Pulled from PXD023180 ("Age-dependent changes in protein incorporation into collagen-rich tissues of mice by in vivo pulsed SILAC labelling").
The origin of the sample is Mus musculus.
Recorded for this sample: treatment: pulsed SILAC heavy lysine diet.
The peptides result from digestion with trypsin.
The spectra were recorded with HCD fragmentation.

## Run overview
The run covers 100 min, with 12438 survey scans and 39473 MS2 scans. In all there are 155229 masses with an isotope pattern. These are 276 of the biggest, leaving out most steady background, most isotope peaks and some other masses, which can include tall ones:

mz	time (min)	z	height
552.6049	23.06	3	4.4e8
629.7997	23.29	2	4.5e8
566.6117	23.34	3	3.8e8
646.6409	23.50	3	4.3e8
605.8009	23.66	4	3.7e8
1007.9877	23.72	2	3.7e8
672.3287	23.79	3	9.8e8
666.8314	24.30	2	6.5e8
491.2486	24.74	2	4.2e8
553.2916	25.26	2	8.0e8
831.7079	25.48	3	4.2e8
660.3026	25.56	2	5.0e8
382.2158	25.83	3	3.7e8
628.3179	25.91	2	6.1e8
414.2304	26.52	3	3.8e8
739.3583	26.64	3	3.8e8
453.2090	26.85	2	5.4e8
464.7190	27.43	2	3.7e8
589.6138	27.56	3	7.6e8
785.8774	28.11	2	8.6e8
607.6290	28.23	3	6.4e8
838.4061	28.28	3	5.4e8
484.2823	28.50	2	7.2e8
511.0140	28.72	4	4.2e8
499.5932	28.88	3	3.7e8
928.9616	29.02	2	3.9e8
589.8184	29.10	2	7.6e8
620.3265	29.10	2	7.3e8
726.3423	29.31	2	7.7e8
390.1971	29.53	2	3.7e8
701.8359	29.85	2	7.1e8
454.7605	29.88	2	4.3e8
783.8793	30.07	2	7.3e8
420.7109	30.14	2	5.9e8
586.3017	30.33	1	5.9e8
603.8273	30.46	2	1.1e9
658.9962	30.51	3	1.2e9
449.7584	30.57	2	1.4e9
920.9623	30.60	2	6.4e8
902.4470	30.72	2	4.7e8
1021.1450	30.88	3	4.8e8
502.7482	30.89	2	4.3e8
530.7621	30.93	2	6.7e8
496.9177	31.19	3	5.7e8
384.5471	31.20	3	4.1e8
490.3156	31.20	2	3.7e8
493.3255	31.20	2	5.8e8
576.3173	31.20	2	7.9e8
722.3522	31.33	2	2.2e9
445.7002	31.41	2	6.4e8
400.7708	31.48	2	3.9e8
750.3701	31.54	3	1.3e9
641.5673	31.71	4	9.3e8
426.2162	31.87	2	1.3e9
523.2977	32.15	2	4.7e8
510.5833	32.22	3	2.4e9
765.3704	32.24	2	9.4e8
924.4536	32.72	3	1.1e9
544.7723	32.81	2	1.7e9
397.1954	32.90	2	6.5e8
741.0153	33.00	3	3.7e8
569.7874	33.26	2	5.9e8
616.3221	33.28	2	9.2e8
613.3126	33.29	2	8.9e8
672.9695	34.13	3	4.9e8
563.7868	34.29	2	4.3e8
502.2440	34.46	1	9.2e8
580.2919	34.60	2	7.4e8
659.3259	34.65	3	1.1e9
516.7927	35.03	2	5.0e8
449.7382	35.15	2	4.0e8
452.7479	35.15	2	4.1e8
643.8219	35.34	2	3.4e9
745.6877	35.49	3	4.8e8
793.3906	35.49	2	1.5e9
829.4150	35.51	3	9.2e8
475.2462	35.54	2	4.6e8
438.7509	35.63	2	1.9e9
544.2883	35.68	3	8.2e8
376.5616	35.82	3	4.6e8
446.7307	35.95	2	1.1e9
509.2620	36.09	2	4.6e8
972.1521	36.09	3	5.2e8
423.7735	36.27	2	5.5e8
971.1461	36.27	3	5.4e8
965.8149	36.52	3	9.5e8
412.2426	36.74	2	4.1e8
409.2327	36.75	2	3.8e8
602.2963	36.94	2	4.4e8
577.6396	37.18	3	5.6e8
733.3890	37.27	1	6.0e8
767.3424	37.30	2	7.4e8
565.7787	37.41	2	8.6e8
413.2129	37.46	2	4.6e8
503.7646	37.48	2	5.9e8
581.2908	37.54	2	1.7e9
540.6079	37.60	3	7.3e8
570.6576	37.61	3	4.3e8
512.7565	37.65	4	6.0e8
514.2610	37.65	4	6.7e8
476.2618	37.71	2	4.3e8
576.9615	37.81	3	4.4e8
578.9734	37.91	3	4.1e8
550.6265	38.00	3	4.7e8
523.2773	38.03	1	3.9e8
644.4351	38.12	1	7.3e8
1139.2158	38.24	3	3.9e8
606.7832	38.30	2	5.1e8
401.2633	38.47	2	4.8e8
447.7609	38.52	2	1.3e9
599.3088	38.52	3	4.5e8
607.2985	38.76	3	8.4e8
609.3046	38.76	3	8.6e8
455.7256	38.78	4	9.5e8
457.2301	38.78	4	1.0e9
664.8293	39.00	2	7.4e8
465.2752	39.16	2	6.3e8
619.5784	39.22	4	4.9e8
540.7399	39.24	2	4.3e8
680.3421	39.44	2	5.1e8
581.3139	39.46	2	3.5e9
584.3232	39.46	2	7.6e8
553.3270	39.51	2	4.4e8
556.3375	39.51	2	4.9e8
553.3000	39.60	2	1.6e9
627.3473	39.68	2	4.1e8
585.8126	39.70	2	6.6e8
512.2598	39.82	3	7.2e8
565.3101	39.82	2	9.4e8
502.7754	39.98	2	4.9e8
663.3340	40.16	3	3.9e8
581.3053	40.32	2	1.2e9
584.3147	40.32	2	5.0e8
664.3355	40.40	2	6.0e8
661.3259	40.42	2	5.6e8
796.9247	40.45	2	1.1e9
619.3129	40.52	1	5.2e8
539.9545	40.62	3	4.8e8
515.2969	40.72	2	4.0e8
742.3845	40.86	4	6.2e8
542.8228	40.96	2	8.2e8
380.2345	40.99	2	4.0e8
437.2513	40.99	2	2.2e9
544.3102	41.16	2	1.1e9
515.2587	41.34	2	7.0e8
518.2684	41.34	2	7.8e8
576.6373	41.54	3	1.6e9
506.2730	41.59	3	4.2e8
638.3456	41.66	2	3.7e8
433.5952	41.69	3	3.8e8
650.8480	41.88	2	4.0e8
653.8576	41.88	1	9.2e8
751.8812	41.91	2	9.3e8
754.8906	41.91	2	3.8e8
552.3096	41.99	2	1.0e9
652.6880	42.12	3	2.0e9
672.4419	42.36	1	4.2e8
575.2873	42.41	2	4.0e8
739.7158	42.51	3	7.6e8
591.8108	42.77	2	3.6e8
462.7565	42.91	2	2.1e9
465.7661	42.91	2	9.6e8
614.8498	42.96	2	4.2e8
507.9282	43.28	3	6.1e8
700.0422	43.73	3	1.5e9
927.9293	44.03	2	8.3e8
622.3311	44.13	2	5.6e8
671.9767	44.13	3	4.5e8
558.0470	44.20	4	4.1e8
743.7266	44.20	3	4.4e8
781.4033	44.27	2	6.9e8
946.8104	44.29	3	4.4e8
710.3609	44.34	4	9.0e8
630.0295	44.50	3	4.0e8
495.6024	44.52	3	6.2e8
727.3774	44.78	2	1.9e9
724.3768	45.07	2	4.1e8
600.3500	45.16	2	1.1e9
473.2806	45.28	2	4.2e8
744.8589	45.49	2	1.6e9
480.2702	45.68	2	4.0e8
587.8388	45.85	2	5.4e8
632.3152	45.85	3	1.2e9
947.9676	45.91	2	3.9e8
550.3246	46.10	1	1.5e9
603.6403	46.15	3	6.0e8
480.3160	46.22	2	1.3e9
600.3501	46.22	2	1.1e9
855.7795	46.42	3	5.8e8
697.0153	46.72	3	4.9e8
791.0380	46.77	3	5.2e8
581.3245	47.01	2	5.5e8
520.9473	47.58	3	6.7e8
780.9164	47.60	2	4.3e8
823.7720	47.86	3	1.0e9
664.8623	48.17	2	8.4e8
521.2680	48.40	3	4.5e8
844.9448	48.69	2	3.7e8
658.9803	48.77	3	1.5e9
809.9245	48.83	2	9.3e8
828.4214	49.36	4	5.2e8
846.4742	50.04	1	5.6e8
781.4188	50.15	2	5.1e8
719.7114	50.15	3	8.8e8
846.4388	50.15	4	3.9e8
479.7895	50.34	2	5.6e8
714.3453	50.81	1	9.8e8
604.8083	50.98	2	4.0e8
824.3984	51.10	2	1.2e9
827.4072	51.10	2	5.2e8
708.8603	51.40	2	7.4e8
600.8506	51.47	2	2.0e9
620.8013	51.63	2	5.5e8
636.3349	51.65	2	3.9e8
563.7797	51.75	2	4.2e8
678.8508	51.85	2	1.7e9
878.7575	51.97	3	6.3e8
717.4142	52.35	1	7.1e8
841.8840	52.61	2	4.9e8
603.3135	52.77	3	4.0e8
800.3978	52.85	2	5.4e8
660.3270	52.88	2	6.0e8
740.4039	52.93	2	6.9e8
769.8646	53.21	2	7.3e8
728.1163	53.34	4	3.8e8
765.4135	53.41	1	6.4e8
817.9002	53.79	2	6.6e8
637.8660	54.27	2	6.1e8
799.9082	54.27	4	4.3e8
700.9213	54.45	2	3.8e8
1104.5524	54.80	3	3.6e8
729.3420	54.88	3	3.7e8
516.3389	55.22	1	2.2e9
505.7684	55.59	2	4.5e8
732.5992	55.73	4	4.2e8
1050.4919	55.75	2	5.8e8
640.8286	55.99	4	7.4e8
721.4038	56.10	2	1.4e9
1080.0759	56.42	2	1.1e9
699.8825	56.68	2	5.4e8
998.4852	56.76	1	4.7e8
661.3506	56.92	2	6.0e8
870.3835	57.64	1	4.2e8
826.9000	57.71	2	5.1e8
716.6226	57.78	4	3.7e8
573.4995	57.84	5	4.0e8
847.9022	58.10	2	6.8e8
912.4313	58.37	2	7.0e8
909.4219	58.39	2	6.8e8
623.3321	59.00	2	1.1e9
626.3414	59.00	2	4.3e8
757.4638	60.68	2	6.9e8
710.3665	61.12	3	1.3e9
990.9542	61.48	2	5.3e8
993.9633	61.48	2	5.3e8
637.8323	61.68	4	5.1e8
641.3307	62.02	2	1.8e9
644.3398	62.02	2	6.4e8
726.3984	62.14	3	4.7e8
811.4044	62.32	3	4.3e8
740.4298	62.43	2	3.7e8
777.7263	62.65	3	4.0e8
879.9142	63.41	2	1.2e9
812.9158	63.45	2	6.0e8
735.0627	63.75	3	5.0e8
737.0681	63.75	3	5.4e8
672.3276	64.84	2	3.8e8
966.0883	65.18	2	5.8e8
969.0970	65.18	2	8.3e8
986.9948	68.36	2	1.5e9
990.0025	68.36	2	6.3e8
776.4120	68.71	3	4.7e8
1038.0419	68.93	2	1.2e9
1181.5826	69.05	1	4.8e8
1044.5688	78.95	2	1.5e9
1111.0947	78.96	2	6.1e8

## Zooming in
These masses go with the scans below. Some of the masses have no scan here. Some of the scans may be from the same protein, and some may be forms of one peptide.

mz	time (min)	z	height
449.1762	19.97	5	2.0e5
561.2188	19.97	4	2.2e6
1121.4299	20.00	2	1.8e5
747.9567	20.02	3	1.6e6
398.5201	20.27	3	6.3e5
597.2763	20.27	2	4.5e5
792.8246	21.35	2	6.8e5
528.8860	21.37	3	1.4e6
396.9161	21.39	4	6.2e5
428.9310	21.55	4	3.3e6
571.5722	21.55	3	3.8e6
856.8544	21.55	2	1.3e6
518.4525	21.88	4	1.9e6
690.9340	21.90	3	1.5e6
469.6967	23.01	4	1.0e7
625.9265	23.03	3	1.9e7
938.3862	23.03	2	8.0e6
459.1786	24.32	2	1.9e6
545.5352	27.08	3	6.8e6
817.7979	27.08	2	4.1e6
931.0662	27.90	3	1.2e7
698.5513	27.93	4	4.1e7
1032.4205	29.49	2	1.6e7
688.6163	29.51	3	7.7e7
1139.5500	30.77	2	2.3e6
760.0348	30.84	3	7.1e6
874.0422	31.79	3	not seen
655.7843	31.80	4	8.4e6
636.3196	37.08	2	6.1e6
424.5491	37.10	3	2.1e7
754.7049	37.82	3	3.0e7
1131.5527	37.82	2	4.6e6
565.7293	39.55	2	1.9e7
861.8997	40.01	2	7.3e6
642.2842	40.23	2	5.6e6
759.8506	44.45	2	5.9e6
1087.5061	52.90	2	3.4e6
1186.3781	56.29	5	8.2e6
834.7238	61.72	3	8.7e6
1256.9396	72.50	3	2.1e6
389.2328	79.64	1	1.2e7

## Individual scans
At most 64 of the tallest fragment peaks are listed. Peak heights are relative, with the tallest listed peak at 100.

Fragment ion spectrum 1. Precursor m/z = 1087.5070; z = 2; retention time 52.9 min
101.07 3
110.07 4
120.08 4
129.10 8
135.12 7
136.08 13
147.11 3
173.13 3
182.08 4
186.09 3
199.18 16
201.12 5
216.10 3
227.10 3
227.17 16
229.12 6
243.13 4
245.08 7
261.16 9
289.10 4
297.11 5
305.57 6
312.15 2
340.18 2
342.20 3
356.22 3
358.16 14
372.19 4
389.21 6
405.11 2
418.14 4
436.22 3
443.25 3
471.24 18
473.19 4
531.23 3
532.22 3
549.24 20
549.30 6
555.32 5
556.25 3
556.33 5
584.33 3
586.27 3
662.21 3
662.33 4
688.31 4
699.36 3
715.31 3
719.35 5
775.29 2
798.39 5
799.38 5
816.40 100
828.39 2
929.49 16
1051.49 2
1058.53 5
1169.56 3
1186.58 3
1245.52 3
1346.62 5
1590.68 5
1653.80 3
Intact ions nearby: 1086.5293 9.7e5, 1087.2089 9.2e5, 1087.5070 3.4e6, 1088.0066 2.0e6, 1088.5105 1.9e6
Match: ILEDIDEC[+57.0215]QELPGLC[+57.0215]QGGK
Conf.: 0.99
Peak assignments: 101.07 immonium Q, 129.10 y1-H2O, 147.11 y1, 186.09 int(QG), 199.18 a2, 201.12 int(DI-CO), 227.17 b2, 229.12 int(DI), 243.13 int(LE), 245.08 int(ED), 261.16 y3, 289.10 int(C[+57.0215]Q), 340.18 int(ELP), 356.22 b3, 358.16 int(LED), 372.19 y4-NH3, 389.21 y4, 405.11 int(DEC[+57.0215]), 418.14 int(EC[+57.0215]Q), 443.25 a4, 471.24 b4, 473.19 int(EDID), 532.22 y5-NH3, 549.24 y5, 556.25 int(PGLC[+57.0215]Q), 556.33 a5, 584.33 b5, 662.33 y6, 699.36 b6, 719.35 y7, 799.38 y8-NH3, 816.40 y8, 828.39 b7, 929.49 y9, 1058.53 y10, 1169.56 y11-NH3, 1186.58 y11, 1245.52 b10, 1346.62 y12, 1590.68 y14

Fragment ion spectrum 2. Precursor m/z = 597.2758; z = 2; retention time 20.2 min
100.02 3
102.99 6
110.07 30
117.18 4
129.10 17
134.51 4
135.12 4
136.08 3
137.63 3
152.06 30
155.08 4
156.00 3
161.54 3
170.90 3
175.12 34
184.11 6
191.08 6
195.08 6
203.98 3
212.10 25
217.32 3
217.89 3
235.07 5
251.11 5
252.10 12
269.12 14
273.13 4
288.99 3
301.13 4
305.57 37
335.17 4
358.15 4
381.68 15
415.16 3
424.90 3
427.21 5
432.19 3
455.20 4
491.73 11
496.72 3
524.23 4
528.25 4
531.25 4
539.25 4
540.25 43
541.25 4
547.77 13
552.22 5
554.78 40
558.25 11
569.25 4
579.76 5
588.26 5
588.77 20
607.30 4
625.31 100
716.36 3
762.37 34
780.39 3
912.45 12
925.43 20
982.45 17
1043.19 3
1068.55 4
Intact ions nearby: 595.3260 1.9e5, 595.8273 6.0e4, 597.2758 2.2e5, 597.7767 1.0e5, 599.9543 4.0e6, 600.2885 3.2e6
Match: NPGYHPTHDR
Conf.: 0.99
Peak assignments: 110.07 immonium H, 136.08 immonium Y, 155.08 int(PG), 175.12 y1, 184.11 a2, 195.08 b2-NH3, 212.10 b2, 251.11 b3-H2O, 252.10 b3-NH3, 269.12 b3, 273.13 int(YH-CO), 301.13 int(YH), 358.15 int(GYH), 381.68 y6++, 415.16 b4-NH3, 427.21 y3, 432.19 b4, 455.20 int(PGYH), 491.73 y8++, 528.25 y4, 531.25 y9-H2O++, 540.25 y9++, 541.25 a5, 552.22 b5-NH3, 569.25 b5, 588.77 precursor-NH3++, 607.30 y5-H2O, 625.31 y5, 762.37 y6, 925.43 y7, 982.45 y8

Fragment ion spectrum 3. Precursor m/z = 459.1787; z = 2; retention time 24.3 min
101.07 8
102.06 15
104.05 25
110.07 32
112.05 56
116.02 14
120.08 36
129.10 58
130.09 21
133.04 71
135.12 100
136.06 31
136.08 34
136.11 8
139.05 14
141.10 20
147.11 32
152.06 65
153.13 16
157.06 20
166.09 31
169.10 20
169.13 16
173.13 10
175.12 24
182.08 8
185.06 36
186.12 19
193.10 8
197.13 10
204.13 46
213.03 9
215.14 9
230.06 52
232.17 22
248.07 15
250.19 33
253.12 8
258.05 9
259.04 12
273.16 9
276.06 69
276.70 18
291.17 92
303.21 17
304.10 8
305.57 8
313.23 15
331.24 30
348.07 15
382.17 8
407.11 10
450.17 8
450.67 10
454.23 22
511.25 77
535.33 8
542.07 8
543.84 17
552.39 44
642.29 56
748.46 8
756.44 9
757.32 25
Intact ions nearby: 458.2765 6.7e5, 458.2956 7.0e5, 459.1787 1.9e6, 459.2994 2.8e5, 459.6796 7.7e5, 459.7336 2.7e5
Match: C[+57.0215]DMGYSGK
Conf.: 0.99
Peak assignments: 104.05 immonium M, 129.10 y1-H2O, 130.09 y1-NH3, 133.04 a1, 136.08 immonium Y, 147.11 y1, 186.12 y2-H2O, 204.13 y2, 248.07 a2, 258.05 b2-H2O, 273.16 y3-H2O, 276.06 b2, 291.17 y3, 304.10 int(DMG), 407.11 b3, 450.17 precursor-H2O++, 450.67 precursor-NH3++, 454.23 y4, 511.25 y5, 642.29 y6, 757.32 y7

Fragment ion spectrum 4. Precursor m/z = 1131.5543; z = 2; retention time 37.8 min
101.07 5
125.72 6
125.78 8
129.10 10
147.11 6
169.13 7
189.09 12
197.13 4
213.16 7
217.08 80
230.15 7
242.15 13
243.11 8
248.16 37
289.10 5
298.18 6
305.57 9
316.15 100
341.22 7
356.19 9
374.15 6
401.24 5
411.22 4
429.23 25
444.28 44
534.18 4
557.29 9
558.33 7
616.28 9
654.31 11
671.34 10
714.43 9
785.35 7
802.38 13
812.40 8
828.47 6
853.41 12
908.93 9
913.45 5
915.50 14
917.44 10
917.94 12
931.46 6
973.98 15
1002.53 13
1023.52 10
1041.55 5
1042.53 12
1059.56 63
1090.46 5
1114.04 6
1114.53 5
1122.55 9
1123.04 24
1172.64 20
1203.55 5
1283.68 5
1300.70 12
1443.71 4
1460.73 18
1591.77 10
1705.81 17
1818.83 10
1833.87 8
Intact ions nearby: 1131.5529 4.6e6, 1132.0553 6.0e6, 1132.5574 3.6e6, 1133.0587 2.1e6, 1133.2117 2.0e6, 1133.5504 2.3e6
Match: SEVLQNMC[+57.0215]QIGSSNRNPVTK
Conf.: 0.99
Peak assignments: 101.07 immonium Q, 129.10 y1-H2O, 147.11 y1, 169.13 int(PV-CO), 189.09 a2, 197.13 int(PV), 213.16 int(VL), 217.08 b2, 230.15 y2-H2O, 242.15 int(LQ), 243.11 int(QN), 248.16 y2, 289.10 int(C[+57.0215]Q), 298.18 int(PVT), 316.15 b3, 341.22 int(VLQ), 356.19 int(LQN), 374.15 int(QNM), 401.24 a4, 411.22 b4-H2O, 429.23 b4, 444.28 y4, 534.18 int(QNMC[+57.0215]), 557.29 b5, 558.33 y5, 654.31 b6-NH3, 671.34 b6, 714.43 y6, 785.35 b7-NH3, 802.38 b7, 828.47 y7, 853.41 y15++, 908.93 y16-NH3++, 915.50 y8, 917.44 y16++, 917.94 y16++ M+1, 973.98 y17++, 1002.53 y9, 1023.52 y18++, 1041.55 y10-H2O, 1042.53 y10-NH3, 1059.56 y10, 1090.46 b9, 1122.55 precursor-H2O++, 1123.04 precursor-NH3++, 1172.64 y11, 1203.55 b10, 1283.68 y12-NH3, 1300.70 y12, 1443.71 y13-NH3, 1460.73 y13, 1591.77 y14, 1705.81 y15, 1818.83 b16, 1833.87 y16

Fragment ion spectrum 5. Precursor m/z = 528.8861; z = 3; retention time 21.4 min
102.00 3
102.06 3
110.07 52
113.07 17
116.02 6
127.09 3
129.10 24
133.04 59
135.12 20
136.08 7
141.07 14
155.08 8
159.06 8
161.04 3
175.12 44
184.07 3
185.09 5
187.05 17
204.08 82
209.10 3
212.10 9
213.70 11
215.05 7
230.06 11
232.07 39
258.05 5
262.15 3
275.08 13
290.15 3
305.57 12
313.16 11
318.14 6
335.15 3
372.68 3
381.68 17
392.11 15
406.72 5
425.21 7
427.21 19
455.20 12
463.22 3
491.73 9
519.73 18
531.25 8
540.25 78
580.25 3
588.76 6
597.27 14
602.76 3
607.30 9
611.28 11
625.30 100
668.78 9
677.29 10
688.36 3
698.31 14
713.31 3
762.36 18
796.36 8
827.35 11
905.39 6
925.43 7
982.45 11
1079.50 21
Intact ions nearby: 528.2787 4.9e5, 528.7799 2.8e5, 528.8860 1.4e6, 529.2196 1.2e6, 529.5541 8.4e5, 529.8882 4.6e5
Against scan 2, the neutral mass is about 391.10 Da heavier. Shared peaks include that scan's y3, y5, y6, y6++, y7, y8, y8++ and y9++.
Match: C[+57.0215]AC[+57.0215]NPGYHPTHDR
Conf.: 0.99
Peak assignments: 110.07 immonium H, 127.09 int(PG-CO), 133.04 a1, 136.08 immonium Y, 155.08 int(PG), 175.12 y1, 204.08 a2, 212.10 int(NP), 232.07 b2, 275.08 int(C[+57.0215]N), 290.15 y2, 313.16 y5++, 318.14 int(PGY), 372.68 y6-H2O++, 381.68 y6++, 392.11 b3, 427.21 y3, 455.20 int(PGYH), 463.22 y7++, 491.73 y8++, 531.25 y9-H2O++, 540.25 y9++, 588.76 y10-NH3++, 597.27 y10++, 607.30 y5-H2O, 625.30 y5, 668.78 y11-NH3++, 677.29 y11++, 762.36 y6, 925.43 y7, 982.45 y8, 1079.50 y9

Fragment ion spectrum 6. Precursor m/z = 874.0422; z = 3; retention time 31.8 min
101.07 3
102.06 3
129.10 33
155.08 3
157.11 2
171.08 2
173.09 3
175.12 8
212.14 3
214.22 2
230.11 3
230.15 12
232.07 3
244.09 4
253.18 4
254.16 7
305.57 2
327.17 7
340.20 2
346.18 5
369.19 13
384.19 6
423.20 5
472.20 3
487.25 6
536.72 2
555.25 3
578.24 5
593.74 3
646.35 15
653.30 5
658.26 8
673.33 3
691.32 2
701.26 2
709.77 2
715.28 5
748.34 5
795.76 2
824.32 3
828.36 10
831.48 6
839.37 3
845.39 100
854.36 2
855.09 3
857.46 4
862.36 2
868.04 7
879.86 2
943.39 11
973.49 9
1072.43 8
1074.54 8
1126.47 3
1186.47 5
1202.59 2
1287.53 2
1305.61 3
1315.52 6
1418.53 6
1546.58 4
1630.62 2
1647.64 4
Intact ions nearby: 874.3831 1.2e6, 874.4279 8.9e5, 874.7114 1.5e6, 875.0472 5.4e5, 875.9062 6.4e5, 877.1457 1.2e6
Match: RPDGEGCIDENECQTKPGICENGR
Conf.: 0.99
Peak assignments: 101.07 immonium Q, 102.06 immonium E, 155.08 int(PG), 157.11 y1-H2O, 175.12 y1, 212.14 int(TK-H2O), 230.11 int(QT), 230.15 int(TK), 232.07 int(CQ), 244.09 int(EN), 254.16 b2, 346.18 y3, 369.19 b3, 423.20 y8++, 472.20 b9++, 487.25 y9++, 536.72 b10++, 555.25 b5, 578.24 y5, 593.74 b11++, 653.30 y12++, 658.26 b12++, 691.32 y6, 701.26 b13-NH3++, 709.77 b13++, 715.28 b7, 748.34 y7, 824.32 b15++, 828.36 b8, 839.37 y15++, 845.39 y8, 868.04 precursor-H2O+++, 879.86 b16-NH3++, 943.39 b9, 973.49 y9, 1072.43 b10, 1074.54 y10, 1126.47 y21++, 1186.47 b11, 1202.59 y11, 1287.53 a12, 1305.61 y12, 1315.52 b12, 1418.53 b13, 1546.58 b14, 1630.62 b15-NH3, 1647.64 b15

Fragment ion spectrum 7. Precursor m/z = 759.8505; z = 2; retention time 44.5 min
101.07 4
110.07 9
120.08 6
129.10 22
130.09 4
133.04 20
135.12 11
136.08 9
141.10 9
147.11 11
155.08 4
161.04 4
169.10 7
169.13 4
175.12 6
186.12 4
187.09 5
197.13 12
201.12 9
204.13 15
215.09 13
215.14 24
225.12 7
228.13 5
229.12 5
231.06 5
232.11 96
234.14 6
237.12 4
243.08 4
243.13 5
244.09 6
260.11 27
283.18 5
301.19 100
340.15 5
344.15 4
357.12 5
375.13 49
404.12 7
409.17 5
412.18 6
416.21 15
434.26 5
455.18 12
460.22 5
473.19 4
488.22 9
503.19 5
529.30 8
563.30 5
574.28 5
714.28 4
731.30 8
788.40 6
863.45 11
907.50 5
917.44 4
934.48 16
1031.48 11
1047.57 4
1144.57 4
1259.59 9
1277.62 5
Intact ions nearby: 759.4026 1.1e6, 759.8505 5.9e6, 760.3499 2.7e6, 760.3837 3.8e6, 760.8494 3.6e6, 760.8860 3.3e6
Match: C[+57.0215]VDINEC[+57.0215]VLDPGK
Conf.: 0.99
Peak assignments: 129.10 y1-H2O, 130.09 y1-NH3, 133.04 a1, 147.11 y1, 155.08 int(PG), 186.12 y2-H2O, 201.12 int(DI-CO), 204.13 y2, 228.13 int(IN), 229.12 int(DI), 232.11 a2, 244.09 int(NE), 260.11 b2, 283.18 y3-H2O, 301.19 y3, 357.12 b3-H2O, 375.13 b3, 404.12 int(NEC[+57.0215]), 416.21 y4, 460.22 a4, 488.22 b4, 503.19 int(NEC[+57.0215]V), 529.30 y5, 714.28 b6-NH3, 731.30 b6, 788.40 y7, 917.44 y8, 1031.48 y9, 1144.57 y10, 1259.59 y11

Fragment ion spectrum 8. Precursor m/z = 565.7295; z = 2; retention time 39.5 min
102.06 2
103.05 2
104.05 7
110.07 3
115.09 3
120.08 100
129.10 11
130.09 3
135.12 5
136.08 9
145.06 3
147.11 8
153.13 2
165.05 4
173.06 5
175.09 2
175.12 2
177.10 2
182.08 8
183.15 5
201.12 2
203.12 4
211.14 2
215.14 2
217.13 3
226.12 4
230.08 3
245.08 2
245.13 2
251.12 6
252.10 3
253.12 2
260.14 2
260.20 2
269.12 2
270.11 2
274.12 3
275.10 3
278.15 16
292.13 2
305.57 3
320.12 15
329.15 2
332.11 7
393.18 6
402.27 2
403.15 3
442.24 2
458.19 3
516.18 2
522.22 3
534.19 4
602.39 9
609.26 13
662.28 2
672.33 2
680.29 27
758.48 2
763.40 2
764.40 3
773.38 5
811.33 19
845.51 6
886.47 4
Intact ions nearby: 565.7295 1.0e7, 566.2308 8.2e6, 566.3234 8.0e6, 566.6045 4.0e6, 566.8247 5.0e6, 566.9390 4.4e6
Match: DGFMASEDMK
Conf.: 0.99
Peak assignments: 102.06 immonium E, 104.05 immonium M, 120.08 immonium F, 129.10 y1-H2O, 130.09 y1-NH3, 145.06 a2, 147.11 y1, 173.06 b2, 245.08 int(ED), 260.14 y2-H2O, 278.15 y2, 292.13 a3, 320.12 b3, 332.11 int(SED), 393.18 y3, 403.15 int(ASED), 522.22 y4, 609.26 y5, 662.28 y6-H2O, 680.29 y6, 811.33 y7

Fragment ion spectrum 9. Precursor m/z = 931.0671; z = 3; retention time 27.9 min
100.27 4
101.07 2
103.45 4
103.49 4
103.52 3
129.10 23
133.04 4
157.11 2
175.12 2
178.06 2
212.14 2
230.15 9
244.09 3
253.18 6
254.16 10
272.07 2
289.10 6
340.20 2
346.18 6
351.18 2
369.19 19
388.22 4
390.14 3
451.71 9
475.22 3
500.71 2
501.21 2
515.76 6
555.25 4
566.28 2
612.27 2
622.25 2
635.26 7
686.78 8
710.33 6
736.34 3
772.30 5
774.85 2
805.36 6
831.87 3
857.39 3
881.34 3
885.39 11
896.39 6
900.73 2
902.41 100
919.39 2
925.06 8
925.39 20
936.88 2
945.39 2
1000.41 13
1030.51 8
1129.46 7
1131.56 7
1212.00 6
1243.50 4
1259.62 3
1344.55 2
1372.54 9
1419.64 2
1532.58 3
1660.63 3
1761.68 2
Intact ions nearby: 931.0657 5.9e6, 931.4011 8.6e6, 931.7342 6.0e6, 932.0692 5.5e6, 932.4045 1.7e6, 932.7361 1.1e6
Compared with scan 6, this peptide measures about 171.07 Da heavier. The peaks in common include scan 6's b2, b3, b5, y1 and y3. Moved by the same mass, divided by the ion's charge: that scan's b10 to 1243.50 (b11 here), b10++ to 622.25 (b11++ here), y21++ to 1212.00.
Match: RPDGEGC[+57.0215]IDENEC[+57.0215]QTKPGIC[+57.0215]ENGR
Conf.: 0.99
Peak assignments: 101.07 immonium Q, 133.04 immonium C(cam), 157.11 y1-H2O, 175.12 y1, 212.14 int(TK-H2O), 230.15 int(TK), 244.09 int(EN), 254.16 b2, 289.10 int(C[+57.0215]Q), 346.18 y3, 351.18 b3-H2O, 369.19 b3, 390.14 int(C[+57.0215]QT), 451.71 y8++, 475.22 y4, 500.71 b9++, 501.21 b9++ M+1, 515.76 y9++, 555.25 b5, 566.28 y10++, 612.27 b6, 622.25 b11++, 635.26 y5, 686.78 b12++, 710.33 y12++, 772.30 b7, 774.85 y13++, 805.36 y7, 831.87 y14++, 857.39 a8, 881.34 b15++, 885.39 b8, 896.39 y15++, 902.41 y8, 925.06 precursor-H2O+++, 925.39 precursor-NH3+++, 936.88 b16-NH3++, 945.39 b16++, 1000.41 b9, 1030.51 y9, 1129.46 b10, 1131.56 y10, 1212.00 y21++, 1243.50 b11, 1259.62 y11, 1344.55 a12, 1372.54 b12, 1419.64 y12, 1532.58 b13, 1660.63 b14, 1761.68 b15

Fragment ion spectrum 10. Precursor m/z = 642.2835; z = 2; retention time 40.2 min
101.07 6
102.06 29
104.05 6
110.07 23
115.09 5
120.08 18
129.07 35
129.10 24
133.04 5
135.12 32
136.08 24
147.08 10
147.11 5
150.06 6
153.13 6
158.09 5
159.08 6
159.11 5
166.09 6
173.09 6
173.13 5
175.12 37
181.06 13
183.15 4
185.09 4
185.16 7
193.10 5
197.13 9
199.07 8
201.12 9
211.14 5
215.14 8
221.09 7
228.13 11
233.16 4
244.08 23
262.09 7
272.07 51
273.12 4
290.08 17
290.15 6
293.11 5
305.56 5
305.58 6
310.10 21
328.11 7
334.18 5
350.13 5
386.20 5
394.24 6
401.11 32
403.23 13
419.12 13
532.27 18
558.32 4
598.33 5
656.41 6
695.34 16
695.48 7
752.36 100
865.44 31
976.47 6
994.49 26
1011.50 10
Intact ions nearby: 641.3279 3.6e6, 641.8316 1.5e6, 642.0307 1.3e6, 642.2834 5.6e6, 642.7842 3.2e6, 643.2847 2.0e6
Match: EC[+57.0215]EIGYELDR
Conf.: 0.99
Peak assignments: 102.06 a1, 133.04 immonium C(cam), 136.08 immonium Y, 158.09 y1-NH3, 175.12 y1, 193.10 int(GY-CO), 221.09 int(GY), 262.09 a2, 272.07 b2-H2O, 273.12 y2-NH3, 290.08 b2, 290.15 y2, 293.11 int(YE), 334.18 int(IGY), 350.13 int(GYE), 386.20 y3-NH3, 401.11 b3-H2O, 403.23 y3, 419.12 b3, 532.27 y4, 695.34 y5, 752.36 y6, 865.44 y7, 976.47 y8-H2O, 994.49 y8

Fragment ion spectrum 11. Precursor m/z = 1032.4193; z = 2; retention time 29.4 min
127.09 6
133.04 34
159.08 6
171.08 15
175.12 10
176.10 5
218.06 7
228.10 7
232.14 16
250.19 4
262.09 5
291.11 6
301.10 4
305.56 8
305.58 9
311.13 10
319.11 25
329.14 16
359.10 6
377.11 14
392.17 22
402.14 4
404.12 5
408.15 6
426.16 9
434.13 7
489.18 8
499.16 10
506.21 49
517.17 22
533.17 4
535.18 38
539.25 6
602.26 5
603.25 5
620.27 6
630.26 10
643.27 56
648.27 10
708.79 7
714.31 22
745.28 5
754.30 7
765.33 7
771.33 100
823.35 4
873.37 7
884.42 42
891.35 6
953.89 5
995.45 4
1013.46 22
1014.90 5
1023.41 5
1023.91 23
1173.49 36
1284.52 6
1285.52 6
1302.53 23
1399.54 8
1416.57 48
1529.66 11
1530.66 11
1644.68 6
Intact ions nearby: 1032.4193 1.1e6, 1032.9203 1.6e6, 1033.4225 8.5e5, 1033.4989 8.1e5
Match: TGC[+57.0215]TDINEC[+57.0215]EIGAHNC[+57.0215]GR
Conf.: 0.99
Peak assignments: 133.04 immonium C(cam), 159.08 b2, 175.12 y1, 218.06 int(GC[+57.0215]), 232.14 y2, 262.09 int(C[+57.0215]T), 291.11 a3, 301.10 b3-H2O, 319.11 b3, 359.10 int(C[+57.0215]TD-H2O), 377.11 int(C[+57.0215]TD), 392.17 y3, 402.14 b4-H2O, 404.12 int(NEC[+57.0215]), 434.13 int(GC[+57.0215]TD), 506.21 y4, 517.17 b5-H2O, 533.17 int(NEC[+57.0215]E), 535.18 b5, 620.27 a6, 630.26 b6-H2O, 643.27 y5, 648.27 b6, 708.79 y12++, 714.31 y6, 745.28 b7-NH3, 754.30 y7-NH3, 765.33 y13++, 771.33 y7, 873.37 y15++, 884.42 y8, 891.35 b8, 995.45 y9-H2O, 1013.46 y9, 1023.41 precursor-H2O++, 1023.91 precursor-NH3++, 1173.49 y10, 1284.52 y11-H2O, 1285.52 y11-NH3, 1302.53 y11, 1399.54 y12-NH3, 1416.57 y12, 1529.66 y13, 1530.66 y13 M+1, 1644.68 y14

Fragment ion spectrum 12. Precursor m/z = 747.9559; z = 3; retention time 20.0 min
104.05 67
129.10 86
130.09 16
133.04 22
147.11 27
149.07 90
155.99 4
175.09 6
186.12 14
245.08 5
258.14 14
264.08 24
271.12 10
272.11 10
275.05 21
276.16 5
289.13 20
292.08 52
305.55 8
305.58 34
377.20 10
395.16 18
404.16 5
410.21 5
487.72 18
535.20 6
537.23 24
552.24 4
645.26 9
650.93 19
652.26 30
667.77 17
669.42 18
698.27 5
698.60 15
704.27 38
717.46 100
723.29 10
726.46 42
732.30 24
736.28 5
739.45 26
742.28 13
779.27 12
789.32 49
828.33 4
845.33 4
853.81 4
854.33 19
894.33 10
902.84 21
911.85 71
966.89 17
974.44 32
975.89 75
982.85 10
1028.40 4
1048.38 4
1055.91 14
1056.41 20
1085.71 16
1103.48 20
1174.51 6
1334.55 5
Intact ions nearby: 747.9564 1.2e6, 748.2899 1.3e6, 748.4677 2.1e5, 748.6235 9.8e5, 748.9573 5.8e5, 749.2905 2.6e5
Match: MC[+57.0215]KDEDEC[+57.0215]AEGKHDC[+57.0215]TEK
Conf.: 0.99
Peak assignments: 104.05 immonium M, 129.10 y1-H2O, 130.09 y1-NH3, 133.04 immonium C(cam), 147.11 y1, 186.12 int(GK), 245.08 int(DE), 258.14 y2-H2O, 264.08 a2, 276.16 y2, 289.13 int(C[+57.0215]K), 292.08 b2, 377.20 y3, 395.16 y6++, 404.16 int(C[+57.0215]KD), 487.72 y8++, 535.20 b4, 537.23 y4, 552.24 y9++, 650.93 y16+++, 652.26 y5, 667.77 y11++, 704.27 y17+++, 723.29 y12-H2O++, 732.30 y12++, 742.28 precursor-NH3+++, 779.27 b6, 789.32 y6, 845.33 y14-H2O++, 854.33 y14++, 902.84 y15-H2O++, 911.85 y15++, 966.89 y16-H2O++, 974.44 y8, 975.89 y16++, 1048.38 b17++, 1055.91 y17++, 1056.41 y17++ M+1, 1103.48 y9, 1174.51 y10, 1334.55 y11

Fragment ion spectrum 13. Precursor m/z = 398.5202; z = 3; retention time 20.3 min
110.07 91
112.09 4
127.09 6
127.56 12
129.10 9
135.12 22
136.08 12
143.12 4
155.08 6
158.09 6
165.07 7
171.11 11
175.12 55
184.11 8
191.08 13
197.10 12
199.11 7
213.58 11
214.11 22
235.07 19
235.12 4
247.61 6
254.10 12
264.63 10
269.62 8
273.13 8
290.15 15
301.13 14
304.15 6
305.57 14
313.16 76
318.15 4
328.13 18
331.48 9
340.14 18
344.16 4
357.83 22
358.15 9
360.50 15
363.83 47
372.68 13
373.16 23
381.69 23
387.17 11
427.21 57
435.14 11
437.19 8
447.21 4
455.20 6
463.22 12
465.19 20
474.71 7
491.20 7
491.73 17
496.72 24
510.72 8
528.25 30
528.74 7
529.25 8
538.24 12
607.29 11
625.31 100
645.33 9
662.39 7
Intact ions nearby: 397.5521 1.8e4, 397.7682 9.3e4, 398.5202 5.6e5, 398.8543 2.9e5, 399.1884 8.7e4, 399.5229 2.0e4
Same neutral mass as scan 2, at another charge and at about the same time. The peaks in common include scan 2's y1, y3, y4, y5, y6++ and y8++.
Match: NPGYHPTHDR
Conf.: 0.99
Peak assignments: 110.07 immonium H, 112.09 immonium R-NH3, 127.09 int(PG-CO), 136.08 immonium Y, 155.08 int(PG), 158.09 y1-NH3, 171.11 int(PT-CO), 175.12 y1, 184.11 a2, 199.11 int(PT), 214.11 y3++, 235.12 int(HP), 264.63 y4++, 273.13 int(YH-CO), 290.15 y2, 301.13 int(YH), 304.15 y5-H2O++, 313.16 y5++, 318.15 int(PGY), 358.15 int(GYH), 360.50 y9+++, 372.68 y6-H2O++, 381.69 y6++, 427.21 y3, 455.20 int(PGYH), 463.22 y7++, 491.73 y8++, 528.25 y4, 607.29 y5-H2O, 625.31 y5

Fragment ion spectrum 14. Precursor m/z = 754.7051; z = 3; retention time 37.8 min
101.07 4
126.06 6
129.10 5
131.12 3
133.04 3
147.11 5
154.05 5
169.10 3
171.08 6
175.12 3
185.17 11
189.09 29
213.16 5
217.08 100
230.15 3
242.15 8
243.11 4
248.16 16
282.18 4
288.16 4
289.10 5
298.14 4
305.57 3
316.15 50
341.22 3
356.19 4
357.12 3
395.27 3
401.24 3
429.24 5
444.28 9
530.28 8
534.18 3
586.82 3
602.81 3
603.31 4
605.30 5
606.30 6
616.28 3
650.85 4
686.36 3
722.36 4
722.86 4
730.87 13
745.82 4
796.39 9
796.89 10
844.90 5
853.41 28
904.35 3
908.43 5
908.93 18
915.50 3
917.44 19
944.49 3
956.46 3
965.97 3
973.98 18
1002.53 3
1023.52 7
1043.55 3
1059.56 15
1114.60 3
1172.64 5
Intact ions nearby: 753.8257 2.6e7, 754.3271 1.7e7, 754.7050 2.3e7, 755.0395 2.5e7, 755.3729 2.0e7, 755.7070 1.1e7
Same neutral mass as scan 4, in a different charge state and at about the same time. Shared peaks include scan 4's y8, y9, y10, y11, y15++, y16++, y17++ and y18++.
Match: SEVLQNMC[+57.0215]QIGSSNRNPVTK
Conf.: 0.99
Peak assignments: 101.07 immonium Q, 129.10 y1-H2O, 133.04 immonium C(cam), 147.11 y1, 185.17 int(VL-CO), 189.09 a2, 213.16 int(VL), 217.08 b2, 230.15 y2-H2O, 242.15 int(LQ), 243.11 int(QN), 248.16 y2, 288.16 a3, 289.10 int(C[+57.0215]Q), 298.14 b3-H2O, 316.15 b3, 341.22 int(VLQ), 356.19 int(LQN), 401.24 a4, 429.24 b4, 444.28 y4, 530.28 y10++, 534.18 int(QNMC[+57.0215]), 586.82 y11++, 650.85 y12++, 722.36 y13-NH3++, 722.86 y13-NH3++ M+1, 730.87 y13++, 796.39 y14++, 796.89 y14++ M+1, 844.90 y15-NH3++, 853.41 y15++, 908.43 y16-H2O++, 908.93 y16-NH3++, 915.50 y8, 917.44 y16++, 973.98 y17++, 1002.53 y9, 1023.52 y18++, 1059.56 y10, 1172.64 y11

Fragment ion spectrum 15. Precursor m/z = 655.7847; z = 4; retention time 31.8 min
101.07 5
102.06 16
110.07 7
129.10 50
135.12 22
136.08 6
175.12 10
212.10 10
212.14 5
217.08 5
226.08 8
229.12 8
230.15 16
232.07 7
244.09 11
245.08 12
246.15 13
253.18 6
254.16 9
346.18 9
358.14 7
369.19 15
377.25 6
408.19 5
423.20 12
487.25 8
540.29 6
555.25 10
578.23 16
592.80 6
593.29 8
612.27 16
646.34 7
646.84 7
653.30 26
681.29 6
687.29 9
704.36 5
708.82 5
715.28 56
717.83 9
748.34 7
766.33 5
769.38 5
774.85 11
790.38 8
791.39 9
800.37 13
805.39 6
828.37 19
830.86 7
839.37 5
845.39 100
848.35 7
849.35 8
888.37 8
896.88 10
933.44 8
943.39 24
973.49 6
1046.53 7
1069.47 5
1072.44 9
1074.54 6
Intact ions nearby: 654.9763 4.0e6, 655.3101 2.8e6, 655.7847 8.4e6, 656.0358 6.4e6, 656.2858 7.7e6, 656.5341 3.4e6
The same neutral mass as scan 6, in a different charge state and at about the same time. Shared peaks include scan 6's y7, y8, y8++, y9, y9++, y10, y12++ and y15++.
Match: RPDGEGCIDENECQTKPGICENGR
Conf.: 0.99
Peak assignments: 101.07 immonium Q, 102.06 immonium E, 175.12 y1, 212.14 int(TK-H2O), 217.08 int(DE-CO), 226.08 int(EN-H2O), 229.12 int(ID), 230.15 int(TK), 232.07 int(CQ), 244.09 int(EN), 245.08 int(DE), 254.16 b2, 346.18 y3, 358.14 b7++, 369.19 b3, 408.19 b4-H2O, 423.20 y8++, 487.25 y9++, 555.25 b5, 578.23 y5, 592.80 y11-H2O++, 593.29 y11-NH3++, 612.27 b6, 653.30 y12++, 687.29 a7, 708.82 y13-H2O++, 715.28 b7, 717.83 y13++, 748.34 y7, 766.33 y14-NH3++, 774.85 y14++, 800.37 a8, 828.37 b8, 830.86 y15-NH3++, 839.37 y15++, 845.39 y8, 888.37 b16++, 896.88 y16++, 943.39 b9, 973.49 y9, 1072.44 b10, 1074.54 y10

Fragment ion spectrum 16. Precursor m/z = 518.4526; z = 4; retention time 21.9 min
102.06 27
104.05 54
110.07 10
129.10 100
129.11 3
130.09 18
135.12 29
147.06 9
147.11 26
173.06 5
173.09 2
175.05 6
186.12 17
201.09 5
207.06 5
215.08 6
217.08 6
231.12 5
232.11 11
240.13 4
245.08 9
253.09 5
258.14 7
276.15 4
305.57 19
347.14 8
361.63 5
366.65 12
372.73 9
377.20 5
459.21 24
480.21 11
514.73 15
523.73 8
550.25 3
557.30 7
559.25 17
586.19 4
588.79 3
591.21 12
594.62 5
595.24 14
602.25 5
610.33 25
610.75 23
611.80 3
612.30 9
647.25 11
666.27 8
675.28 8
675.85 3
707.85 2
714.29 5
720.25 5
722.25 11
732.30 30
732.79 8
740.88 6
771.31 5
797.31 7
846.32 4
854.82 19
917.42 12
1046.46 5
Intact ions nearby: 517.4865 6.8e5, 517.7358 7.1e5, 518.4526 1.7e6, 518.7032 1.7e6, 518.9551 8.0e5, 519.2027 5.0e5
Compared with scan 12, the neutral mass is about 171.06 Da lighter. Shared peaks include scan 12's y1, y2 and y3. Moved by the same mass, divided by the ion's charge: that scan's y17+++ to 647.25.
Match: MCKDEDECAEGKHDCTEK
Conf.: 0.99
Peak assignments: 102.06 immonium E, 104.05 immonium M, 110.07 immonium H, 129.10 y1-H2O, 130.09 y1-NH3, 147.06 int(CA-CO), 147.11 y1, 173.09 int(AE-CO), 175.05 int(CA), 186.12 int(GK), 201.09 int(AE), 207.06 a2, 217.08 int(DE-CO), 232.11 int(CK), 245.08 int(DE), 253.09 int(HD), 258.14 y2-H2O, 276.15 y2, 347.14 int(CKD), 361.63 b6++, 366.65 y6++, 377.20 y3, 459.21 y8++, 480.21 y4, 514.73 y9-H2O++, 523.73 y9++, 550.25 y10-H2O++, 559.25 y10++, 595.24 y5, 610.75 y11++, 647.25 y17+++, 666.27 y12-H2O++, 675.28 y12++, 714.29 y6-H2O, 722.25 b6, 732.30 y6, 732.79 y13++, 797.31 y14++, 846.32 y15-NH3++, 854.82 y15++, 917.42 y8, 1046.46 y9

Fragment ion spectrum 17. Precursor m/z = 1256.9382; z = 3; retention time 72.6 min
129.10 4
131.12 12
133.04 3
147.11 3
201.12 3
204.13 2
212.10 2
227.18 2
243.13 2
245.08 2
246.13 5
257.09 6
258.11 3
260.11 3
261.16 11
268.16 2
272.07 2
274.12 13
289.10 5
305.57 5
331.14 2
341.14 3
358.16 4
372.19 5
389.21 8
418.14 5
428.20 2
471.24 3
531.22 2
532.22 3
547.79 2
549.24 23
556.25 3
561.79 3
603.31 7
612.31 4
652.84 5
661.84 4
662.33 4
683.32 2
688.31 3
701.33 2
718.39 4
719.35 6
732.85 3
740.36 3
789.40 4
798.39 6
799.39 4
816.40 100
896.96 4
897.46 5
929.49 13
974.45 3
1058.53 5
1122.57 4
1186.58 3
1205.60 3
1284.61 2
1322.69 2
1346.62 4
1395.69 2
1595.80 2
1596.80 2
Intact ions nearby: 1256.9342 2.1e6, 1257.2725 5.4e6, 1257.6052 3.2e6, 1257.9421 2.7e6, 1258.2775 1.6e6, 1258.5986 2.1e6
Against scan 1, this peptide measures about 1594.79 Da heavier. Recurring here: that scan's y5, y6, y7, y8, y9, y10, y11 and y12.
Match: LC[+57.0215]PGGEGFRPNPITVILEDIDEC[+57.0215]QELPGLC[+57.0215]QGGK
Conf.: 0.99
Peak assignments: 129.10 y1-H2O, 133.04 immonium C(cam), 147.11 y1, 201.12 int(TV), 204.13 y2, 212.10 int(PN), 227.18 int(IL), 243.13 int(LE), 245.08 int(ED), 246.13 a2, 258.11 int(QE), 261.16 y3, 268.16 int(LPG), 274.12 b2, 289.10 int(C[+57.0215]Q), 331.14 int(GLC[+57.0215]), 341.14 int(PGGE), 358.16 int(LED), 372.19 y4-NH3, 389.21 y4, 418.14 int(EC[+57.0215]Q), 428.20 b4, 471.24 int(ILED), 531.22 int(C[+57.0215]QEL), 532.22 y5-NH3, 549.24 y5, 556.25 int(PGLC[+57.0215]Q), 662.33 y6, 719.35 y7, 789.40 b15-H2O++, 798.39 b15++, 816.40 y8, 929.49 y9, 974.45 b9, 1058.53 y10, 1186.58 y11, 1346.62 y12, 1395.69 b13, 1595.80 b15, 1596.80 b15 M+1

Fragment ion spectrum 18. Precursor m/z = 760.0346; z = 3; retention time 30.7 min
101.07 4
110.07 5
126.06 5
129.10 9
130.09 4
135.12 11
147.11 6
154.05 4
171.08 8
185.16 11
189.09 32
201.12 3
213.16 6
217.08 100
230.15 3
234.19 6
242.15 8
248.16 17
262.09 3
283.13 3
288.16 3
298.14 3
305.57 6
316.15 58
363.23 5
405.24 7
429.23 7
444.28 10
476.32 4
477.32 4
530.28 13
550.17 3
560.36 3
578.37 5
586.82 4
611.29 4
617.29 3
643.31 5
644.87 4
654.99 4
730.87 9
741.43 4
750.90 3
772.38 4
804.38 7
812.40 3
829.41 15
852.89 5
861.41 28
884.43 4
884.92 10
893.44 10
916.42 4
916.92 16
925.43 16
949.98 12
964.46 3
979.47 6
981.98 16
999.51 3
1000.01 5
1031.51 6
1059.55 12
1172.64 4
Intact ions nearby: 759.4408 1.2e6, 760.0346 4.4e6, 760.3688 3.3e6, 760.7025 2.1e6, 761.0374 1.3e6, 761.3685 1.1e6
Against scan 4, this peptide measures about 15.99 Da heavier. Shared peaks include that scan's b2, b3, b4, y1, y2, y4, y10 and y11. Moved by the same mass, divided by the ion's charge: scan 4's y15++ to 861.41, y16++ to 925.43, y17++ to 981.98, y18++ to 1031.51.
Match: SEVLQNM[+15.9949]C[+57.0215]QIGSSNRNPVTK
Conf.: 0.99
Peak assignments: 101.07 immonium Q, 129.10 y1-H2O, 130.09 y1-NH3, 147.11 y1, 185.16 int(VL-CO), 189.09 a2, 201.12 int(VT), 213.16 int(VL), 217.08 b2, 230.15 y2-H2O, 242.15 int(LQ), 248.16 y2, 262.09 int(NM[+15.9949]), 288.16 a3, 298.14 b3-H2O, 316.15 b3, 429.23 b4, 444.28 y4, 530.28 y10++, 550.17 int(QNM[+15.9949]C[+57.0215]), 586.82 y11++, 654.99 y17+++, 730.87 y13++, 772.38 y14-CH4SO++, 804.38 y14++, 829.41 y15-CH4SO++, 852.89 y15-NH3++, 861.41 y15++, 893.44 y16-CH4SO++, 916.42 y16-H2O++, 916.92 y16-NH3++, 925.43 y16++, 949.98 y17-CH4SO++, 981.98 y17++, 999.51 y18-CH4SO++, 1000.01 y18-CH4SO++ M+1, 1031.51 y18++, 1059.55 y10, 1172.64 y11

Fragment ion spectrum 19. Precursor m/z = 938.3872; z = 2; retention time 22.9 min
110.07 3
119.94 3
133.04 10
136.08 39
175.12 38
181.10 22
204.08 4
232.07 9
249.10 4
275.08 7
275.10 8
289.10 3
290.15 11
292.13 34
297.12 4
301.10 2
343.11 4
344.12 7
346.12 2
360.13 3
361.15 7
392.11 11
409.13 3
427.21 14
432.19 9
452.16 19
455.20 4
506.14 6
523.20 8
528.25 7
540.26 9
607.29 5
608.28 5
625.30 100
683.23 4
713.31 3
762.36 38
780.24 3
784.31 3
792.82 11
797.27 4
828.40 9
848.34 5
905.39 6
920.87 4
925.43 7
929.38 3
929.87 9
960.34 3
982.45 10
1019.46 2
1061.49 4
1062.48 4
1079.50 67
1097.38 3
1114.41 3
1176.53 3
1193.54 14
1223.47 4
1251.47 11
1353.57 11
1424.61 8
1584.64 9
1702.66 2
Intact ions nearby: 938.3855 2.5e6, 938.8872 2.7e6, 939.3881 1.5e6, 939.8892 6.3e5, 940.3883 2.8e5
Against scan 5, this peptide measures about 291.12 Da heavier. The peaks in common include that scan's y2, y3, y5, y6, y7, y8, y9 and y9++. Moved by the same mass: scan 5's b2 to 523.20 (b4 here), b3 to 683.23 (b5 here).
Match: YQC[+57.0215]AC[+57.0215]NPGYHPTHDR
Conf.: 0.99
Peak assignments: 110.07 immonium H, 133.04 immonium C(cam), 136.08 immonium Y, 175.12 y1, 204.08 int(C[+57.0215]A-CO), 232.07 int(C[+57.0215]A), 275.08 int(C[+57.0215]N), 275.10 b2-NH3, 289.10 int(QC[+57.0215]), 290.15 y2, 292.13 b2, 346.12 int(AC[+57.0215]N), 360.13 int(QC[+57.0215]A), 392.11 int(C[+57.0215]AC[+57.0215]), 427.21 y3, 432.19 int(NPGY), 452.16 b3, 455.20 int(PGYH), 506.14 int(C[+57.0215]AC[+57.0215]N), 523.20 b4, 528.25 y4, 540.26 y9++, 607.29 y5-H2O, 608.28 y5-NH3, 625.30 y5, 683.23 b5, 762.36 y6, 780.24 b6-NH3, 784.31 y13-NH3++, 792.82 y13++, 797.27 b6, 848.34 y14-NH3++, 925.43 y7, 929.38 precursor-H2O++, 929.87 precursor-NH3++, 982.45 y8, 1061.49 y9-H2O, 1062.48 y9-NH3, 1079.50 y9, 1097.38 b9-NH3, 1114.41 b9, 1176.53 y10-NH3, 1193.54 y10, 1223.47 a10, 1251.47 b10, 1353.57 y11, 1424.61 y12, 1584.64 y13

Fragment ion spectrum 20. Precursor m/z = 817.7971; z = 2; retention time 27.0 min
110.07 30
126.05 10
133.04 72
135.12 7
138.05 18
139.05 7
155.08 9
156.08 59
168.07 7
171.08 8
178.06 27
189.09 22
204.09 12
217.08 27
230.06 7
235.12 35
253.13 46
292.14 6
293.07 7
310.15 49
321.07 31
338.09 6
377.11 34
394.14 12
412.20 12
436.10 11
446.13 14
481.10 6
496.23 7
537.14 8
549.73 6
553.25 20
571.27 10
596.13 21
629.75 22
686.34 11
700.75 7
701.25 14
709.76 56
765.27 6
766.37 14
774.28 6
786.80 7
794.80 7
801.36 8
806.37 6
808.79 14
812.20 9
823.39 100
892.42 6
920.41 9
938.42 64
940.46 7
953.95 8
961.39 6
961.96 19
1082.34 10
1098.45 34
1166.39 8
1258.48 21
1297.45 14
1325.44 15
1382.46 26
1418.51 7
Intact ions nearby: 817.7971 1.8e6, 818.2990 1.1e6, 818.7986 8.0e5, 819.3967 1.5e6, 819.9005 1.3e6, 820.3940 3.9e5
Match: SEC[+57.0215]C[+57.0215]C[+57.0215]DGGRGWGPH
Conf.: 0.99
Peak assignments: 110.07 immonium H, 133.04 immonium C(cam), 155.08 int(GP), 156.08 y1, 189.09 a2, 217.08 b2, 235.12 y2-H2O, 253.13 y2, 292.14 y3-H2O, 293.07 int(C[+57.0215]C[+57.0215]-CO), 310.15 y3, 321.07 int(C[+57.0215]C[+57.0215]), 377.11 b3, 412.20 y8++, 436.10 int(C[+57.0215]C[+57.0215]D), 481.10 int(C[+57.0215]C[+57.0215]C[+57.0215]), 496.23 y4, 537.14 b4, 549.73 y10++, 553.25 y5, 596.13 int(C[+57.0215]C[+57.0215]C[+57.0215]D), 629.75 y11++, 700.75 y12-H2O++, 701.25 y12-NH3++, 709.76 y12++, 765.27 y13-H2O++, 766.37 y7, 774.28 y13++, 806.37 y8-NH3, 808.79 precursor-H2O++, 812.20 b6, 823.39 y8, 920.41 y9-H2O, 938.42 y9, 1082.34 b9, 1098.45 y10, 1258.48 y11, 1297.45 a11, 1325.44 b11, 1382.46 b12, 1418.51 y12

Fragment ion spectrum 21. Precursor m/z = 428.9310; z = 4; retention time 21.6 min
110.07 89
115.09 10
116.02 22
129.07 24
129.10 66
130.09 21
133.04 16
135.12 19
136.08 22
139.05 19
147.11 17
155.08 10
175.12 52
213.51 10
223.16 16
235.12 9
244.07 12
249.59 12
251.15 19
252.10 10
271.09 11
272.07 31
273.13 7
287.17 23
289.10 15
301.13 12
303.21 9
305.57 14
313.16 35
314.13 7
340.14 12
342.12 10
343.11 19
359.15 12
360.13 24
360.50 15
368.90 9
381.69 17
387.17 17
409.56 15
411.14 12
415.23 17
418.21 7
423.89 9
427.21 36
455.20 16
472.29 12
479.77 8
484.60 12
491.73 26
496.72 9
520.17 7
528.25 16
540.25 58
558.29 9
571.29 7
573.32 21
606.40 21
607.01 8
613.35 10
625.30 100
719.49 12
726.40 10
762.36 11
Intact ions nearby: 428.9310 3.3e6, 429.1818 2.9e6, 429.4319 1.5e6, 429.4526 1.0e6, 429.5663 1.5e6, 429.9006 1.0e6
Compared with scan 5, the neutral mass is about 128.06 Da heavier. Shared peaks include that scan's y1, y3, y5, y5++, y6, y6++, y8++ and y9++. Shifted by that mass: scan 5's b2 to 360.13 (b3 here), b3 to 520.17 (b4 here).
Match: QC[+57.0215]AC[+57.0215]NPGYHPTHDR
Conf.: 0.99
Peak assignments: 110.07 immonium H, 133.04 immonium C(cam), 136.08 immonium Y, 155.08 int(PG), 175.12 y1, 235.12 int(HP), 271.09 b2-H2O, 272.07 b2-NH3, 273.13 int(YH-CO), 289.10 b2, 301.13 int(YH), 313.16 y5++, 342.12 b3-H2O, 343.11 b3-NH3, 360.13 b3, 360.50 y9+++, 381.69 y6++, 427.21 y3, 455.20 int(PGYH), 491.73 y8++, 520.17 b4, 528.25 y4, 540.25 y9++, 625.30 y5, 762.36 y6

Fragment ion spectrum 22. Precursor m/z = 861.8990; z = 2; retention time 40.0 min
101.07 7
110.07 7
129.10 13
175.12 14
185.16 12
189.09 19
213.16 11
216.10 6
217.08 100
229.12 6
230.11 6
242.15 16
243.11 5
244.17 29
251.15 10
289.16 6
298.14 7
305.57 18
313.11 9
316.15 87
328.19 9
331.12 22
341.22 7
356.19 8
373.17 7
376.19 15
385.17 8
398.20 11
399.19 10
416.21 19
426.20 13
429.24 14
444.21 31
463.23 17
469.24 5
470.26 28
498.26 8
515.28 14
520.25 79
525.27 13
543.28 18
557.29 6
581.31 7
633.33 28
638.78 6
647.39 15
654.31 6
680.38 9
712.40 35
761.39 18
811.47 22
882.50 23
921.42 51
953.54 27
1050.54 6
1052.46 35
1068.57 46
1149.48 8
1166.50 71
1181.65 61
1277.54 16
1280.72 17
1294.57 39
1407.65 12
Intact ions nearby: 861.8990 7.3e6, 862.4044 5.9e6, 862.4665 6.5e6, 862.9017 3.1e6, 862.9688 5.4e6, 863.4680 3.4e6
Relative to scan 14, this peptide measures about 539.31 Da lighter. The peaks in common include that scan's b2, b3 and b4. Moved by the same mass: scan 14's y8 to 376.19 (y3 here), y9 to 463.23 (y4 here), y10 to 520.25 (y5 here), y11 to 633.33 (y6 here).
Match: SEVLQNMC[+57.0215]QIGSSNR
Conf.: 0.99
Peak assignments: 101.07 immonium Q, 175.12 y1, 185.16 int(VL-CO), 189.09 a2, 213.16 int(VL), 217.08 b2, 229.12 int(EV), 242.15 int(LQ), 243.11 int(QN), 289.16 y2, 298.14 b3-H2O, 316.15 b3, 341.22 int(VLQ), 356.19 int(LQN), 376.19 y3, 429.24 b4, 463.23 y4, 470.26 int(EVLQ), 520.25 y5, 557.29 b5, 633.33 y6, 638.78 y11-H2O++, 654.31 b6-NH3, 761.39 y7, 921.42 y8, 1052.46 y9, 1149.48 y10-NH3, 1166.50 y10, 1277.54 y11-NH3, 1294.57 y11, 1407.65 y12

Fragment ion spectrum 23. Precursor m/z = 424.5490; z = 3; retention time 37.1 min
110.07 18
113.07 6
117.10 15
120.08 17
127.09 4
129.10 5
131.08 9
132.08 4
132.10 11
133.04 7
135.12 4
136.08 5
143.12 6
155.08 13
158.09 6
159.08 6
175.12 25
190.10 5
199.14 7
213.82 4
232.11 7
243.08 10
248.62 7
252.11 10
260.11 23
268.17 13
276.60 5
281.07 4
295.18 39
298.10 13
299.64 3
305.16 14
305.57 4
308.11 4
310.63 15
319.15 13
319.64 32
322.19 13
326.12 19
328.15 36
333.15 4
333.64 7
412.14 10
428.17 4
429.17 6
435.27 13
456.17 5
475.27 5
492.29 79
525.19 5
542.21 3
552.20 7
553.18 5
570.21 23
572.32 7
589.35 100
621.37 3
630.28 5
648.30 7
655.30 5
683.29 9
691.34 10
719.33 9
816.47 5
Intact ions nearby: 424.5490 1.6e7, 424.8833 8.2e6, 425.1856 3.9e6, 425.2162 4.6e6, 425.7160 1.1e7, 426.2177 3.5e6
Match: GTC[+57.0215]HNLPGLFR
Conf.: 0.99
Peak assignments: 110.07 immonium H, 120.08 immonium F, 127.09 int(PG-CO), 131.08 a2, 133.04 immonium C(cam), 155.08 int(PG), 158.09 y1-NH3, 159.08 b2, 175.12 y1, 252.11 int(HN), 268.17 int(LPG), 276.60 b5-H2O++, 295.18 y5++, 298.10 int(C[+57.0215]H), 305.16 y2-NH3, 322.19 y2, 333.15 b6-H2O++, 333.64 b6-NH3++, 412.14 int(C[+57.0215]HN), 428.17 a4, 435.27 y3, 456.17 b4, 475.27 y4-NH3, 492.29 y4, 542.21 a5, 552.20 b5-H2O, 553.18 b5-NH3, 570.21 b5, 572.32 y5-NH3, 589.35 y5, 655.30 a6, 683.29 b6, 816.47 y7

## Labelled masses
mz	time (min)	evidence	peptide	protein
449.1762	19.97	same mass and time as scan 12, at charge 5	MC[+57.0215]KDEDEC[+57.0215]AEGKHDC[+57.0215]TEK	Fbn1
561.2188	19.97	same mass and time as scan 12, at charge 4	MC[+57.0215]KDEDEC[+57.0215]AEGKHDC[+57.0215]TEK	Fbn1
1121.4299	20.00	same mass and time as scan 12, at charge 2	MC[+57.0215]KDEDEC[+57.0215]AEGKHDC[+57.0215]TEK	Fbn1
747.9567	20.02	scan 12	MC[+57.0215]KDEDEC[+57.0215]AEGKHDC[+57.0215]TEK	Fbn1
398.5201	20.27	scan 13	NPGYHPTHDR	Fbn1
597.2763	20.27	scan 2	NPGYHPTHDR	Fbn1
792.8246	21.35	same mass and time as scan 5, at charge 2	C[+57.0215]AC[+57.0215]NPGYHPTHDR	Fbn1
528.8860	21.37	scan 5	C[+57.0215]AC[+57.0215]NPGYHPTHDR	Fbn1
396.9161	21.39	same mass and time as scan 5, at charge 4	C[+57.0215]AC[+57.0215]NPGYHPTHDR	Fbn1
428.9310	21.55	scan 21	QC[+57.0215]AC[+57.0215]NPGYHPTHDR	Fbn1
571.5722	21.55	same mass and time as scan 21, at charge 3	QC[+57.0215]AC[+57.0215]NPGYHPTHDR	Fbn1
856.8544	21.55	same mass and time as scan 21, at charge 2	QC[+57.0215]AC[+57.0215]NPGYHPTHDR	Fbn1
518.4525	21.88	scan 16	MCKDEDECAEGKHDCTEK	Fbn1
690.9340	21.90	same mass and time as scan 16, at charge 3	MCKDEDECAEGKHDCTEK	Fbn1
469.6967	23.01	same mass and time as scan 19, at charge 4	YQC[+57.0215]AC[+57.0215]NPGYHPTHDR	Fbn1
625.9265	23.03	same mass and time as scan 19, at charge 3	YQC[+57.0215]AC[+57.0215]NPGYHPTHDR	Fbn1
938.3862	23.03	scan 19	YQC[+57.0215]AC[+57.0215]NPGYHPTHDR	Fbn1
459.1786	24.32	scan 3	C[+57.0215]DMGYSGK	Fbn1
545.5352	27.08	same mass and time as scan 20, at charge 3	SEC[+57.0215]C[+57.0215]C[+57.0215]DGGRGWGPH	Fbn1
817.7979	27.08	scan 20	SEC[+57.0215]C[+57.0215]C[+57.0215]DGGRGWGPH	Fbn1
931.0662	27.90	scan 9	RPDGEGC[+57.0215]IDENEC[+57.0215]QTKPGIC[+57.0215]ENGR	Fbn1
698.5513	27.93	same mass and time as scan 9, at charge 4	RPDGEGC[+57.0215]IDENEC[+57.0215]QTKPGIC[+57.0215]ENGR	Fbn1
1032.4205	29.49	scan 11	TGC[+57.0215]TDINEC[+57.0215]EIGAHNC[+57.0215]GR	Fbn1
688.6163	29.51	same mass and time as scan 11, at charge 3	TGC[+57.0215]TDINEC[+57.0215]EIGAHNC[+57.0215]GR	Fbn1
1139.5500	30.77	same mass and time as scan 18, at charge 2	SEVLQNM[+15.9949]C[+57.0215]QIGSSNRNPVTK	Fbn1
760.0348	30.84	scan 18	SEVLQNM[+15.9949]C[+57.0215]QIGSSNRNPVTK	Fbn1
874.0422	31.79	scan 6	RPDGEGCIDENECQTKPGICENGR	Fbn1
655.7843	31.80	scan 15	RPDGEGCIDENECQTKPGICENGR	Fbn1
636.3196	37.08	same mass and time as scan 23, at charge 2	GTC[+57.0215]HNLPGLFR	Fbn1
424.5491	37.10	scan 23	GTC[+57.0215]HNLPGLFR	Fbn1
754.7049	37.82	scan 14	SEVLQNMC[+57.0215]QIGSSNRNPVTK	Fbn1
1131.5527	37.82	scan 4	SEVLQNMC[+57.0215]QIGSSNRNPVTK	Fbn1
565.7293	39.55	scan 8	DGFMASEDMK	Fbn1
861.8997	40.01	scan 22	SEVLQNMC[+57.0215]QIGSSNR	Fbn1
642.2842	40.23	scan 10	EC[+57.0215]EIGYELDR	Fbn1
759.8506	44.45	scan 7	C[+57.0215]VDINEC[+57.0215]VLDPGK	Fbn1
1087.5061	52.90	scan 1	ILEDIDEC[+57.0215]QELPGLC[+57.0215]QGGK	Fbn1
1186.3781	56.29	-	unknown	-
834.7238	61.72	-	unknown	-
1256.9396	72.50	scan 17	LC[+57.0215]PGGEGFRPNPITVILEDIDEC[+57.0215]QELPGLC[+57.0215]QGGK	Fbn1
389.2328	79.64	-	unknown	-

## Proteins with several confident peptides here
- Scans 1, 2, 3, 4, 5, 6, 7, 8, 9, 10, 11, 12, 13, 14, 15, 16, 17, 18, 19, 20, 21, 22 and 23: 17 peptides of Fibrillin-1 (Fbn1, Q61554). These scans cover residues 1180-1194, 1269-1278, 1309-1316, 1320-1337, 1461-1471, 1473-1482, 1590-1623, 1973-1985, 2246-2263, 2285-2308 and 2343-2376 of its 2873 residues.